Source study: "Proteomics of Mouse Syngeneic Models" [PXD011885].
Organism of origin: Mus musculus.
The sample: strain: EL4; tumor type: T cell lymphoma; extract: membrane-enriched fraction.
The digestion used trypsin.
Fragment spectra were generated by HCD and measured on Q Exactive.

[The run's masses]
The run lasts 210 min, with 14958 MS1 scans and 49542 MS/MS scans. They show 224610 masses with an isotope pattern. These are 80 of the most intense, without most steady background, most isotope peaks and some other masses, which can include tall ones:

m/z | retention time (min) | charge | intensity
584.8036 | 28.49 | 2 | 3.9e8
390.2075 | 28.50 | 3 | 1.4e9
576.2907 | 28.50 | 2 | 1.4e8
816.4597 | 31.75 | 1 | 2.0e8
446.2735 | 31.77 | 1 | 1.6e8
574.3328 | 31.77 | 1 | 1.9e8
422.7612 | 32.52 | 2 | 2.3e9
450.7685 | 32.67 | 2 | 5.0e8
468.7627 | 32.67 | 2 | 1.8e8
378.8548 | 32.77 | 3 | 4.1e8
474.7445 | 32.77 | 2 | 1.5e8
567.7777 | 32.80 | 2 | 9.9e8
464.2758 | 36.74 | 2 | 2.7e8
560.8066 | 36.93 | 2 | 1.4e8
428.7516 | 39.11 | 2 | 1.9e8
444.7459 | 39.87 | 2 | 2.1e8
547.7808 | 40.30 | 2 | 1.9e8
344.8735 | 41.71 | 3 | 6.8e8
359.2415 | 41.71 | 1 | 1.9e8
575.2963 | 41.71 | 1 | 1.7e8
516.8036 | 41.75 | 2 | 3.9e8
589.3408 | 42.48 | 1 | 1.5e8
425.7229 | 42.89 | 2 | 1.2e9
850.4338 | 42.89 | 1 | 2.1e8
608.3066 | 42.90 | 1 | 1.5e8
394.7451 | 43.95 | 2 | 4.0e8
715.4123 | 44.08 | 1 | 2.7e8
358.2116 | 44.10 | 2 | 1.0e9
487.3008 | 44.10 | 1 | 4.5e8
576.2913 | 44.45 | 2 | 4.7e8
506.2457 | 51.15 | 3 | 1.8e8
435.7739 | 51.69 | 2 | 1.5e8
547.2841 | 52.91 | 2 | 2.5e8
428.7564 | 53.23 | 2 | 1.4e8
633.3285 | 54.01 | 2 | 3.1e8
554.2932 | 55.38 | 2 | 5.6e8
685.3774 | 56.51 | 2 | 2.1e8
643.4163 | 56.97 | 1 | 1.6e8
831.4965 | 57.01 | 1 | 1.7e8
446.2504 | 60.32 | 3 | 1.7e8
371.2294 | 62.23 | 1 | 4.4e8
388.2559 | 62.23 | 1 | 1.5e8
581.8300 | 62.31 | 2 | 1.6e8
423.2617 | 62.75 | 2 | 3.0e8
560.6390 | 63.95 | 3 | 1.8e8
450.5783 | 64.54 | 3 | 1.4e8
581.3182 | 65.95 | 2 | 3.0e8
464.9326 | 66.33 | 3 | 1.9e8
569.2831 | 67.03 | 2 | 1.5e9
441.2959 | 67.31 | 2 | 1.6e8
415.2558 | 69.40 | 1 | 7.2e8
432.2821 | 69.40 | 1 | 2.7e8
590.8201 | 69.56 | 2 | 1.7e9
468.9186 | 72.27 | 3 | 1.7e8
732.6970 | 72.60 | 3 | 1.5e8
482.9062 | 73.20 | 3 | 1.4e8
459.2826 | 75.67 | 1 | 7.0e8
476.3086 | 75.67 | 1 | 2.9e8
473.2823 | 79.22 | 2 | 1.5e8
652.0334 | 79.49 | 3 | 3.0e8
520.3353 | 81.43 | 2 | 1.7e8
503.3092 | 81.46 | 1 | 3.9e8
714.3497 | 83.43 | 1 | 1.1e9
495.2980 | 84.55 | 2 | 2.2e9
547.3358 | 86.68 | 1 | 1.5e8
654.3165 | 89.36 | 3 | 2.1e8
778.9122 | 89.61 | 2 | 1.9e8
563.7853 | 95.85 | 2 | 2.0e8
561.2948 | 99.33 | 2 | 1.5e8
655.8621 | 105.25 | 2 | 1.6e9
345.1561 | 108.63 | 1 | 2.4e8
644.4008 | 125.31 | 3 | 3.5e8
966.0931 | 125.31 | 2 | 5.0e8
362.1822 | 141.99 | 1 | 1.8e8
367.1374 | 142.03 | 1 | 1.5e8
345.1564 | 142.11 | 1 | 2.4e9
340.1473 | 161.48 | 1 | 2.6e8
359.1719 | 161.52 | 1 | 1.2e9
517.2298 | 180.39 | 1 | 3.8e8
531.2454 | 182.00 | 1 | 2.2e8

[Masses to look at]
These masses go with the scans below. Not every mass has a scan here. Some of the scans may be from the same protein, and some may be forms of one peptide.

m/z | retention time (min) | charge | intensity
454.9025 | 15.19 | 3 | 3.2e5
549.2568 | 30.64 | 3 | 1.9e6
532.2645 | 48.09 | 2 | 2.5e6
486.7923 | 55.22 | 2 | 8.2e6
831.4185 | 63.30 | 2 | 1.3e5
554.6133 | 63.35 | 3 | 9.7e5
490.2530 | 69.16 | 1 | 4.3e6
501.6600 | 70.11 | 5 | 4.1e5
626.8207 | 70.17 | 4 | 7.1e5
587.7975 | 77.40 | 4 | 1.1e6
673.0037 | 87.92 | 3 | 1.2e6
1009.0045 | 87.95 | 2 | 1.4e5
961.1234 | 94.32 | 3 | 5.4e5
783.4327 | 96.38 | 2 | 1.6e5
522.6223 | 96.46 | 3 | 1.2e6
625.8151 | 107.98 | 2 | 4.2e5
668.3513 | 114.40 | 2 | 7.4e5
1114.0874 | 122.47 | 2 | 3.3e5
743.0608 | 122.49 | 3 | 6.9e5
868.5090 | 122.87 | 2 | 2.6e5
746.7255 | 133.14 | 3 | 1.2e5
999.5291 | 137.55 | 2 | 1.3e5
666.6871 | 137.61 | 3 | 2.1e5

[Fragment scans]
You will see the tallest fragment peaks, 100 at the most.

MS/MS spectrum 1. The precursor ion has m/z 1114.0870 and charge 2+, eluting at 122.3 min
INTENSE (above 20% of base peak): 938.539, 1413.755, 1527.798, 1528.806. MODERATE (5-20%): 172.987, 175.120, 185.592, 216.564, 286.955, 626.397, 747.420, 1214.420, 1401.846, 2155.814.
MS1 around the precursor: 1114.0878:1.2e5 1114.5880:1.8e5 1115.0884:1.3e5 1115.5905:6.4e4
Assigned peaks: y13 1413.755, y8 938.539, y14 M+1 1528.806, y14 1527.798, y5 626.397, y1 175.120
Suggested sequence: MAGILDVNPFSGSPQSPQLIR
Assignment confidence: good
Protein: Nucleoporin NDC1 (Ndc1, Q8VCB1)

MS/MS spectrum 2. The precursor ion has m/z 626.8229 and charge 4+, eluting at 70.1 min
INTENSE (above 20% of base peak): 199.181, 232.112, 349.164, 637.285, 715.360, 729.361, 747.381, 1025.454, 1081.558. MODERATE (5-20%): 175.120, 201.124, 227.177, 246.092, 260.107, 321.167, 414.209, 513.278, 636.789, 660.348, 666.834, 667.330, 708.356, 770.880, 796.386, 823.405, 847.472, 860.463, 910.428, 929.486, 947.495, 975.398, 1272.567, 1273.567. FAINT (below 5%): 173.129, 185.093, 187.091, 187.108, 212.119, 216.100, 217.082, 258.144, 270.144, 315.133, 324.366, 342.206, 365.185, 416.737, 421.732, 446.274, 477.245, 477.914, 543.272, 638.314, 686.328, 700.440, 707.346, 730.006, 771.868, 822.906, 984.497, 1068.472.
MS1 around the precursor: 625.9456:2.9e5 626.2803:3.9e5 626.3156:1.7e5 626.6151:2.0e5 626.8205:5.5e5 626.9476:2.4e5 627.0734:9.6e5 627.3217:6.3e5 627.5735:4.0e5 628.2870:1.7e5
Assigned peaks: y13++ 715.360, y9 1081.558, b6 747.381, internal PHN 349.164, b5 660.348, b7 860.463, b4 513.278, y14-NH3++ 770.880, b8-H2O 929.486, y15++ M+1 823.405, internal SL 201.124, y12++ M+1 667.330, y1 175.120, y12++ 666.834, b3 414.209, b8 947.495, y4 446.274, y13+++ 477.245, y8 984.497, y15++ 822.906, b7-H2O++ 421.732, internal SL-CO 173.129, b6-H2O++ 365.185, internal SQ 216.100
Suggested sequence: RQEVFSLSQPGGHPHNWTAISR
Assignment confidence: firm
Protein: Nucleoporin NDC1 (Ndc1, Q8VCB1)

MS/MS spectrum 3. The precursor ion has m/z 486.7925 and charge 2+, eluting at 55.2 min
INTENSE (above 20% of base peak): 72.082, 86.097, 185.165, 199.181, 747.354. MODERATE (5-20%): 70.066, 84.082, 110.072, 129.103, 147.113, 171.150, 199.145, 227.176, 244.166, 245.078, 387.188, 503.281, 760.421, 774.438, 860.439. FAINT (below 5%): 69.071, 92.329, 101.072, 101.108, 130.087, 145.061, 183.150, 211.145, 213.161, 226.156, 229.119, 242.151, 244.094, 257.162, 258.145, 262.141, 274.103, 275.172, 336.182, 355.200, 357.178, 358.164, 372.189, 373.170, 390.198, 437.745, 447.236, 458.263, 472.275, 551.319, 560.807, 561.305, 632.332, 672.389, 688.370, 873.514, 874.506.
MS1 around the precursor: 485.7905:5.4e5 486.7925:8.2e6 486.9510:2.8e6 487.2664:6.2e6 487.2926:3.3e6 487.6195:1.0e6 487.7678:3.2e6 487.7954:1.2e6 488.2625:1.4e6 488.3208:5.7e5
Assigned peaks: L/I immonium 86.097, V immonium 72.082, a2 185.165, K-NH3 immonium 84.082, y7 760.421, y1 147.113, y1-H2O 129.103, y5 503.281, internal EK 258.145, y4 390.198, y4-NH3 373.170, b2 213.161, y4-H2O 372.189, y1-NH3 130.087, y2 262.141, y8 873.514, internal LGA 242.151, K immonium 101.108, internal GAD 244.094, internal LGAD 357.178
Suggested sequence: VLEKLGADK
Assignment confidence: good
Protein: Cell migration-inducing and hyaluronan-binding protein (Cemip, Q8BI06)

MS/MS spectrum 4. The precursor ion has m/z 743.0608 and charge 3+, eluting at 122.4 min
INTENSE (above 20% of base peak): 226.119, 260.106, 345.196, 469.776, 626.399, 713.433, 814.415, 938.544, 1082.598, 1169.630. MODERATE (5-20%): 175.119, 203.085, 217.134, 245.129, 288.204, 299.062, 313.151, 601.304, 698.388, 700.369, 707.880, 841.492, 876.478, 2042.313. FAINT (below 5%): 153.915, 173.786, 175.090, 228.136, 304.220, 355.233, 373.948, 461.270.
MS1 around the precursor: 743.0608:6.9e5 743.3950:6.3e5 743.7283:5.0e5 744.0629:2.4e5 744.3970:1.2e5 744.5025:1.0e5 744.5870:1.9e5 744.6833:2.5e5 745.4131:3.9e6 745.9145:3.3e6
The same neutral mass as scan 1, at another charge and at about the same time. Recurring here: that scan's y1, y5 and y8.
Assigned peaks: y8 938.544, y6 713.433, y8++ 469.776, y11 1169.630, y5 626.399, b3 260.106, b8 814.415, internal PQ 226.119, y10 1082.598, y7 841.492, internal PF-CO 217.134, y1 175.119, b6 601.304, b2 203.085, internal SPQ 313.151, b7 700.369, y2 288.204, internal PF 245.129, internal QLI 355.233, a2 175.090
Suggested sequence: MAGILDVNPFSGSPQSPQLIR
Assignment confidence: firm
Protein: Nucleoporin NDC1 (Ndc1, Q8VCB1)

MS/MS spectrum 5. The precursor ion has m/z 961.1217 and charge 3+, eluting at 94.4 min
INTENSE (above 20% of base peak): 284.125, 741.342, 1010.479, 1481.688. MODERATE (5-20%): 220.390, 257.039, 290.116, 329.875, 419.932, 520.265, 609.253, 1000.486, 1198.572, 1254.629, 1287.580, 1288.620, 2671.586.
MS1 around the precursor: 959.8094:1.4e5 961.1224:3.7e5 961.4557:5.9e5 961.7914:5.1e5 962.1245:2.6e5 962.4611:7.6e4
Assigned peaks: y9 1010.479, y14 1481.688, y14++ 741.342, internal PGE 284.125, b12 1287.580, y11 1198.572, b9 1000.486, y5 520.265
Suggested sequence: SPIMNTNLETGELPGESTPTEYSQSAK
Assignment confidence: tentative
Protein: Chloride channel CLIC-like protein 1 (Clcc1, Q99LI2), if the peptide is right

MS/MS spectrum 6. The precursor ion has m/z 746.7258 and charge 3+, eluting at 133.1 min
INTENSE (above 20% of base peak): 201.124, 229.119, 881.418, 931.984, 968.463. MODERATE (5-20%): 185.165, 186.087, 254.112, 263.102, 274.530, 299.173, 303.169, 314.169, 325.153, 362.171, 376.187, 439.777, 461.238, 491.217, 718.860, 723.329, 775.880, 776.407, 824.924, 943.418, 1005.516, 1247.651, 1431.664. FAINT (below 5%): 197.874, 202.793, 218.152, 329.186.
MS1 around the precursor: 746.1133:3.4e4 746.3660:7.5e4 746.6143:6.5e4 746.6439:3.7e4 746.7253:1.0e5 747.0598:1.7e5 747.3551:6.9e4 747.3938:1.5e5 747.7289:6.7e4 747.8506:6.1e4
Assigned peaks: a2 201.124, b2 229.119, y7 881.418, b16++ 931.984, y14++ 824.924, y17++ 1005.516, internal FDVV 461.238, internal FDV 362.171, y12++ 718.860, internal VQA 299.173, b14-NH3++ 776.407, internal FD 263.102, b3 376.187, b4 491.217, internal DVV 314.169
Suggested sequence: DLFDVVIVQAEKPNFFNDK
Assignment confidence: good
Protein: 5'-nucleotidase domain-containing protein 3 (Nt5dc3, Q3UHB1)

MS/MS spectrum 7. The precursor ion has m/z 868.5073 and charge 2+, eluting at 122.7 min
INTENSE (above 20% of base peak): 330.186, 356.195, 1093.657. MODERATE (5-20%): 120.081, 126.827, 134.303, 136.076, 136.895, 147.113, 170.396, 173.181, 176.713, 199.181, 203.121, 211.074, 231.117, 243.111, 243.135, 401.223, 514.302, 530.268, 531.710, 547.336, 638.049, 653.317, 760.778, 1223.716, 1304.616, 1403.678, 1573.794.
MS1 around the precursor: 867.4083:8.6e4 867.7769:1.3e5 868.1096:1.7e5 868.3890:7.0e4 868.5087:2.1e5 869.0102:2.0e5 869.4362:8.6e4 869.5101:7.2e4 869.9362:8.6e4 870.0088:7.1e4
Assigned peaks: y10 1093.657, b3 330.186, y10++ 547.336, b4 401.223, b2 231.117, b5 514.302, a2 203.121, internal LE 243.135, y1 147.113
Suggested sequence: MVVALEPPVELQLGLK
Assignment confidence: good
Protein: Nesprin-3 (Syne3, Q4FZC9)

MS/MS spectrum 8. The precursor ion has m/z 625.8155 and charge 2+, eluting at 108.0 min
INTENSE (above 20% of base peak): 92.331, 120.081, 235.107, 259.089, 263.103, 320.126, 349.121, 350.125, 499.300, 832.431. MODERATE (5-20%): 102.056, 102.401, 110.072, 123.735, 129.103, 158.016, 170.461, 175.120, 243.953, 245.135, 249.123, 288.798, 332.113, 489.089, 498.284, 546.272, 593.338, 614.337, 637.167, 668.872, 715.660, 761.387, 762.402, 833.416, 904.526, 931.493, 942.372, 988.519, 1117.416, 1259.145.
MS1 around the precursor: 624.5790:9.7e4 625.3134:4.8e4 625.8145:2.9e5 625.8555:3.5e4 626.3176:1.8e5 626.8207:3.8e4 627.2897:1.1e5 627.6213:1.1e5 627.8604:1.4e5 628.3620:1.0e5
Assigned peaks: y4 499.300, a2 235.107, F immonium 120.081, b3 320.126, y7 832.431, b2 263.103, y1 175.120, y9 988.519, y8 931.493, y6 761.387, y5 614.337
Suggested sequence: DFGVAFDPLNR
Assignment confidence: firm
Protein: Nesprin-3 (Syne3, Q4FZC9)

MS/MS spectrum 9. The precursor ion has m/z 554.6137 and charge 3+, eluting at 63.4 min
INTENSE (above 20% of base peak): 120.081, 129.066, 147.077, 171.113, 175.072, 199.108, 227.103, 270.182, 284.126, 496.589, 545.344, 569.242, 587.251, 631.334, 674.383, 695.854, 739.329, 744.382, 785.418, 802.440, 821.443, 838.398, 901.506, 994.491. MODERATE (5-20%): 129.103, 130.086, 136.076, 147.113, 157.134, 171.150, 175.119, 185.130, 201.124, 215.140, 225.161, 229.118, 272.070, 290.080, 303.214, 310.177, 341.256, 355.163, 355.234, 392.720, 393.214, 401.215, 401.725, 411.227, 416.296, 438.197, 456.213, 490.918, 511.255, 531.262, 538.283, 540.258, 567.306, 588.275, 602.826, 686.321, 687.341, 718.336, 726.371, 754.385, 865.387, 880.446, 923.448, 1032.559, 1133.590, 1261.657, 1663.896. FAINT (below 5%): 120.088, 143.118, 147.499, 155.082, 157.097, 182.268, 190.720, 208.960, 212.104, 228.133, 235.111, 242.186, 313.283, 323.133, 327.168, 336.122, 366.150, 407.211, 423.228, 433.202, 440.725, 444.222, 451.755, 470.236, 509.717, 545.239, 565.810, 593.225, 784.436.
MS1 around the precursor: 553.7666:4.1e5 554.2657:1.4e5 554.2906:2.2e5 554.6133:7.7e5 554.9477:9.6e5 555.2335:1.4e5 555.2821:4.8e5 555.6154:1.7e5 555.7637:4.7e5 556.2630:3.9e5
Assigned peaks: y13+++ 496.589, y6 802.440, y13++ 744.382, y5 674.383, a2 147.077, y11++ 631.334, y12++ 695.854, y7 901.506, internal PEGATM 587.251, y6-NH3 785.418, y4 545.344, b2 175.072, internal PEG 284.126, internal PEGAT 456.213, internal PEGA 355.163, y6-NH3++ 393.214, y11 1261.657, y6-H2O++ 392.720, y1-H2O 129.103, y1 147.113, y8 1032.559, y9 1133.590, y9++ 567.306, y3 416.296, y12-NH3++ 687.341, y10++ 602.826, y1-NH3 130.086, y6++ 401.725, y2 303.214, y6-H2O 784.436
Suggested sequence: SSPEGATMVQEELRK
Assignment confidence: firm
Protein: Nesprin-3 (Syne3, Q4FZC9)

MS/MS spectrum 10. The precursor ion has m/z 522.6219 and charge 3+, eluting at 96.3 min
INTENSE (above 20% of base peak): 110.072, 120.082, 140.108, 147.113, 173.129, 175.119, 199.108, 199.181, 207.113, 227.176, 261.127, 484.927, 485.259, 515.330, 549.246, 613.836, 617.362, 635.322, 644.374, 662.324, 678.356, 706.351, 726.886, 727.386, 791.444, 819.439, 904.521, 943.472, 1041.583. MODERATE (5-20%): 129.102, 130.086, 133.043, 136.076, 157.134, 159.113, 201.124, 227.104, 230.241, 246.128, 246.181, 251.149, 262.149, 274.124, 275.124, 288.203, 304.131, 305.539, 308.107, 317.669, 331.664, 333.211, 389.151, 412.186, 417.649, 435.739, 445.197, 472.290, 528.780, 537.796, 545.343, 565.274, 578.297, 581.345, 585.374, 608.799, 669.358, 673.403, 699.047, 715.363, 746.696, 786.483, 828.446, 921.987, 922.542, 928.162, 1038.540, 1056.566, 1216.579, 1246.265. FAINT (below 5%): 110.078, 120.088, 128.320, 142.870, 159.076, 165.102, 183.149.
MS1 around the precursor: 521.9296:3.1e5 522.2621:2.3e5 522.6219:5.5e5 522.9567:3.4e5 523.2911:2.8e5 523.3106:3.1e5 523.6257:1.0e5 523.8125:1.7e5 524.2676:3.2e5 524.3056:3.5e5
Assigned peaks: y6 791.444, y12++ M+1 727.386, y12++ 726.886, F immonium 120.082, y12+++ M+1 485.259, y1 175.119, y7 904.521, y11++ 678.356, H immonium 110.072, y10++ 613.836, y5 644.374, y12+++ 484.927, y4 515.330, y8 1041.583, b6 662.324, y11-H2O++ 669.358, y2 288.203, b6++ 331.664, internal PEGQ 412.186, a2 183.149
Suggested sequence: IPEGQHLFENLLR
Assignment confidence: firm
Protein: Nesprin-3 (Syne3, Q4FZC9)

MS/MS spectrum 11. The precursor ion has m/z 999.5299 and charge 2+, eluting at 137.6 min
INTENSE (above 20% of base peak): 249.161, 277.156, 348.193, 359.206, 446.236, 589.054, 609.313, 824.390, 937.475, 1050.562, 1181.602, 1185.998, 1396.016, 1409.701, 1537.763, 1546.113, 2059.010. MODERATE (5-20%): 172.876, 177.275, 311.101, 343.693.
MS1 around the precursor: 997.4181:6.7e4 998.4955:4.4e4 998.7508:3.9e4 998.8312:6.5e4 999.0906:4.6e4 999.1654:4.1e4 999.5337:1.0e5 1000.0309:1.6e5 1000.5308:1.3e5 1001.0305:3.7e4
Assigned peaks: y7 824.390, y9 1050.562, y8 937.475, y10 1181.602, b3 348.193, y12 1409.701, b2 277.156, y13 1537.763, y4 446.236, a2 249.161, y3 359.206
Suggested sequence: YLALQDLMLLSQYSPSR
Assignment confidence: firm
Protein: Nucleoporin NDC1 (Ndc1, Q8VCB1)

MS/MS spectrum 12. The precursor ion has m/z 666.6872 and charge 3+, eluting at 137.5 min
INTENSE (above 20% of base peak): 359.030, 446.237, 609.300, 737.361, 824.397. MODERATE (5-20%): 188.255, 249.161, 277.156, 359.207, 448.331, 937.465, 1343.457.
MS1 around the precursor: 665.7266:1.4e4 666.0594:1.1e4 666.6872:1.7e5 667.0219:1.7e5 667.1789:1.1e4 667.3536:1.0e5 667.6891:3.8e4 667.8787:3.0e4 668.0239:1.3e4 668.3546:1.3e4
Same neutral mass as scan 11, at another charge and at about the same time. Shared peaks include that scan's b2, y3, y4, y7 and y8.
Assigned peaks: y7 824.397, y5 609.300, y4 446.237, y6 737.361, b2 277.156, y8 937.465, y3 359.207, a2 249.161
Suggested sequence: YLALQDLMLLSQYSPSR
Assignment confidence: good
Protein: Nucleoporin NDC1 (Ndc1, Q8VCB1)

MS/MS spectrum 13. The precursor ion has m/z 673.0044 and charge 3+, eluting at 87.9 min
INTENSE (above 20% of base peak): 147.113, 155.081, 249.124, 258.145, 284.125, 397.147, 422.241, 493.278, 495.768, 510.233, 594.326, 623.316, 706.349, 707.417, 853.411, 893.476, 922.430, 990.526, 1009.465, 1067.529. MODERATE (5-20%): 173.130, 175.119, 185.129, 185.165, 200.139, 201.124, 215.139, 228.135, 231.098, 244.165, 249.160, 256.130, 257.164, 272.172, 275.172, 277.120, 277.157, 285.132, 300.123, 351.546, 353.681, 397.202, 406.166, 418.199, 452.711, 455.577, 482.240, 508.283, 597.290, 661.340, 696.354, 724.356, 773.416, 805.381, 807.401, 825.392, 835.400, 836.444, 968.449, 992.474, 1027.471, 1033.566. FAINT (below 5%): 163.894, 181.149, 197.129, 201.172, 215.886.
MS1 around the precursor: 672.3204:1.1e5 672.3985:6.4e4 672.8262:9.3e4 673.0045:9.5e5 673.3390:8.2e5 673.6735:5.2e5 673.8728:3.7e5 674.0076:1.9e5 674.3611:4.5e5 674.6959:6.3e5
Assigned peaks: y9++ 495.768, y9 990.526, y8 893.476, b6 623.316, y5 594.326, b5 510.233, internal PGE 284.125, b9-H2O 922.430, y6 707.417, b4 397.147, b8 853.411, y4 493.278, y2-NH3 258.145, y3 422.241, internal PG 155.081, b10-H2O 1009.465, y1 147.113, b7-H2O 706.349, b8-H2O 835.400, b10 1027.471, a5 482.240, y2 275.172, b7-H2O++ 353.681, internal TE 231.098, internal LT 215.139, b8-H2O++ 418.199, internal LT-H2O 197.129
Suggested sequence: DSGHLLTESSPGELTAFQK
Assignment confidence: firm
Protein: Nesprin-3 (Syne3, Q4FZC9)

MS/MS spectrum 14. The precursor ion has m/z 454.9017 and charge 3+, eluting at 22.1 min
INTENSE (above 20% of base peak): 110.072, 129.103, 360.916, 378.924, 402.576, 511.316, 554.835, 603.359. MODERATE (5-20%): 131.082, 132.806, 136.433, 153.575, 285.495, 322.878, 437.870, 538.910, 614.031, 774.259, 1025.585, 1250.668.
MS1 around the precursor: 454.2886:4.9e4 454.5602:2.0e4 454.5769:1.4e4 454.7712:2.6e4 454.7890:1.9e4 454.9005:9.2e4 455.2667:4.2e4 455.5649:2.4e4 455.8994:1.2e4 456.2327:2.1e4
Assigned peaks: b2++ 129.103, y2++ 131.082
Suggested sequence: KKEWWESAGNK
Assignment confidence: tentative
Protein: Brefeldin A-inhibited guanine nucleotide-exchange protein 3 (Arfgef3, Q3UGY8), if the peptide is right

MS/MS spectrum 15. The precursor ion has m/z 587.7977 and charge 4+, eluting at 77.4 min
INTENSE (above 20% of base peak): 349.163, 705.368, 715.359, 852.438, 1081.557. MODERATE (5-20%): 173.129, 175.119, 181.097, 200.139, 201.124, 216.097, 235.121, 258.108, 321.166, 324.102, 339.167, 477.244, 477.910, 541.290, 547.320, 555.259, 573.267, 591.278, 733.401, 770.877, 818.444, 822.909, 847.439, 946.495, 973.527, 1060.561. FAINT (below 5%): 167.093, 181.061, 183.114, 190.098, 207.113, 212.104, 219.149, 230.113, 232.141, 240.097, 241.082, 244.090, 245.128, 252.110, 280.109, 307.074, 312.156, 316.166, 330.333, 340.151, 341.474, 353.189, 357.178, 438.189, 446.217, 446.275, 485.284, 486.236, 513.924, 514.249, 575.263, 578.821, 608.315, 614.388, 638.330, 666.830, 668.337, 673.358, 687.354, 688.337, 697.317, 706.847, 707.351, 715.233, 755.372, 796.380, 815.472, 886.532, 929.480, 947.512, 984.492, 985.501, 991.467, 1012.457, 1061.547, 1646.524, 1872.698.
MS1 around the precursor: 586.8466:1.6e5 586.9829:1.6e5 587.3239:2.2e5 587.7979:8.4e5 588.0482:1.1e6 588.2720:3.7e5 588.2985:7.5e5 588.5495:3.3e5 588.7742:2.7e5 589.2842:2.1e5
Against scan 2, this peptide measures about 156.10 Da lighter. Recurring here: scan 2's y1, y4, y8, y9, y12++, y13++, y13+++ and y15++. Moved by the same mass: scan 2's b3 to 258.108 (b2 here), b4 to 357.178 (b3 here), b6 to 591.278 (b5 here).
Assigned peaks: y13++ 715.359, y9 1081.557, internal PHN 349.163, b5-H2O 573.267, y7 847.439, y15++ 822.909, internal SL 201.124, y13+++ 477.244, b5 591.278, y6 733.401, internal SL-CO 173.129, y5 547.320, b2 258.108, y9++ 541.290, y1 175.119, y14-NH3++ 770.877, b3-H2O 339.167, internal SQ 216.097, internal HP 235.121, b3-NH3 340.151, b3 357.178, y4 446.275, b4-H2O 486.236, internal PGG 212.104, y12++ 666.830, internal PGGHP 446.217, y13-NH3++ M+1 707.351, b2-H2O 240.097, internal HN 252.110, b2-NH3 241.082, y8 M+1 985.501, internal SL-H2O 183.114, y13-NH3++ 706.847, y8 984.492, y11++ 638.330, internal HNW 438.189, a2 230.113, y2-NH3 245.128
Suggested sequence: QEVFSLSQPGGHPHNWTAISR
Assignment confidence: firm
Protein: Nucleoporin NDC1 (Ndc1, Q8VCB1)

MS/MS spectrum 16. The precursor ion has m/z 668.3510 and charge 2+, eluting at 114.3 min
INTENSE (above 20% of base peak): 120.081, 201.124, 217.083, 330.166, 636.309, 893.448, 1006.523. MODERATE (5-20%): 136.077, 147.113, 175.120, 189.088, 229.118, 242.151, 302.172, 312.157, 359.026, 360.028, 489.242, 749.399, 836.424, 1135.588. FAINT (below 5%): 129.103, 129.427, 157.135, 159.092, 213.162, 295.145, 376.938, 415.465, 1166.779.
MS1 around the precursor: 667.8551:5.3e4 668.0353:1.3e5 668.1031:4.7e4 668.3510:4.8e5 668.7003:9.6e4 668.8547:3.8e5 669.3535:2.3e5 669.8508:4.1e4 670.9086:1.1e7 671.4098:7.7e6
Assigned peaks: y8 893.448, b3 330.166, b2 217.083, y5 636.309, internal SI 201.124, y9 1006.523, F immonium 120.081, y4 489.242, y7 836.424, y1 175.120, y6 749.399, a2 189.088, b3-H2O 312.157, internal DL 229.118, a3 302.172
Suggested sequence: TDLLGSIFGQER
Assignment confidence: firm
Protein: Nesprin-3 (Syne3, Q4FZC9)

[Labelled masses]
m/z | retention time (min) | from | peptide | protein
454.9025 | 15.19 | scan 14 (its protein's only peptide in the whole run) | KKEWWESAGNK (uncertain) | Arfgef3, if the peptide is right (rests on one peptide)
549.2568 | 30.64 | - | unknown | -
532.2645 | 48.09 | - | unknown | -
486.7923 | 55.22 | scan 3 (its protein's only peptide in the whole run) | VLEKLGADK | Cemip (rests on one peptide)
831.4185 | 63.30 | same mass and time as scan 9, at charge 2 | SSPEGATMVQEELRK | Syne3
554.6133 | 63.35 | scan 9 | SSPEGATMVQEELRK | Syne3
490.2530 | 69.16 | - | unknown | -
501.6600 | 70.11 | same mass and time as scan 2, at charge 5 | RQEVFSLSQPGGHPHNWTAISR | Ndc1
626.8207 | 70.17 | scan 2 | RQEVFSLSQPGGHPHNWTAISR | Ndc1
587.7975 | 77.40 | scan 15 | QEVFSLSQPGGHPHNWTAISR | Ndc1
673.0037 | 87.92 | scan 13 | DSGHLLTESSPGELTAFQK | Syne3
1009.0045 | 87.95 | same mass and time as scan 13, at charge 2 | DSGHLLTESSPGELTAFQK | Syne3
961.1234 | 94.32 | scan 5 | SPIMNTNLETGELPGESTPTEYSQSAK (uncertain) | Clcc1, if the peptide is right
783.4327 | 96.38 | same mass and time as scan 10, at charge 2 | IPEGQHLFENLLR | Syne3
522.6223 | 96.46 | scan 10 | IPEGQHLFENLLR | Syne3
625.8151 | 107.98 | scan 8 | DFGVAFDPLNR | Syne3
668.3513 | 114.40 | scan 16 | TDLLGSIFGQER | Syne3
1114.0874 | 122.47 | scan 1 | MAGILDVNPFSGSPQSPQLIR | Ndc1
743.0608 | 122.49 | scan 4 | MAGILDVNPFSGSPQSPQLIR | Ndc1
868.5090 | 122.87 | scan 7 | MVVALEPPVELQLGLK | Syne3
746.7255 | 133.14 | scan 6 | DLFDVVIVQAEKPNFFNDK | Nt5dc3
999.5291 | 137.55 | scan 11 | YLALQDLMLLSQYSPSR | Ndc1
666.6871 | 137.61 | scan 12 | YLALQDLMLLSQYSPSR | Ndc1

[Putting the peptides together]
- Scans 1, 2, 4, 11, 12 and 15: 4 peptides of Nucleoporin NDC1 (Ndc1, Q8VCB1). These scans cover residues 330-368 and 458-478 of its 673 residues.
- Scans 7, 8, 9, 10, 13 and 16: 6 peptides of Nesprin-3 (Syne3, Q4FZC9). These scans cover residues 132-147, 502-513, 551-561, 717-731, 850-862 and 889-907 of its 975 residues.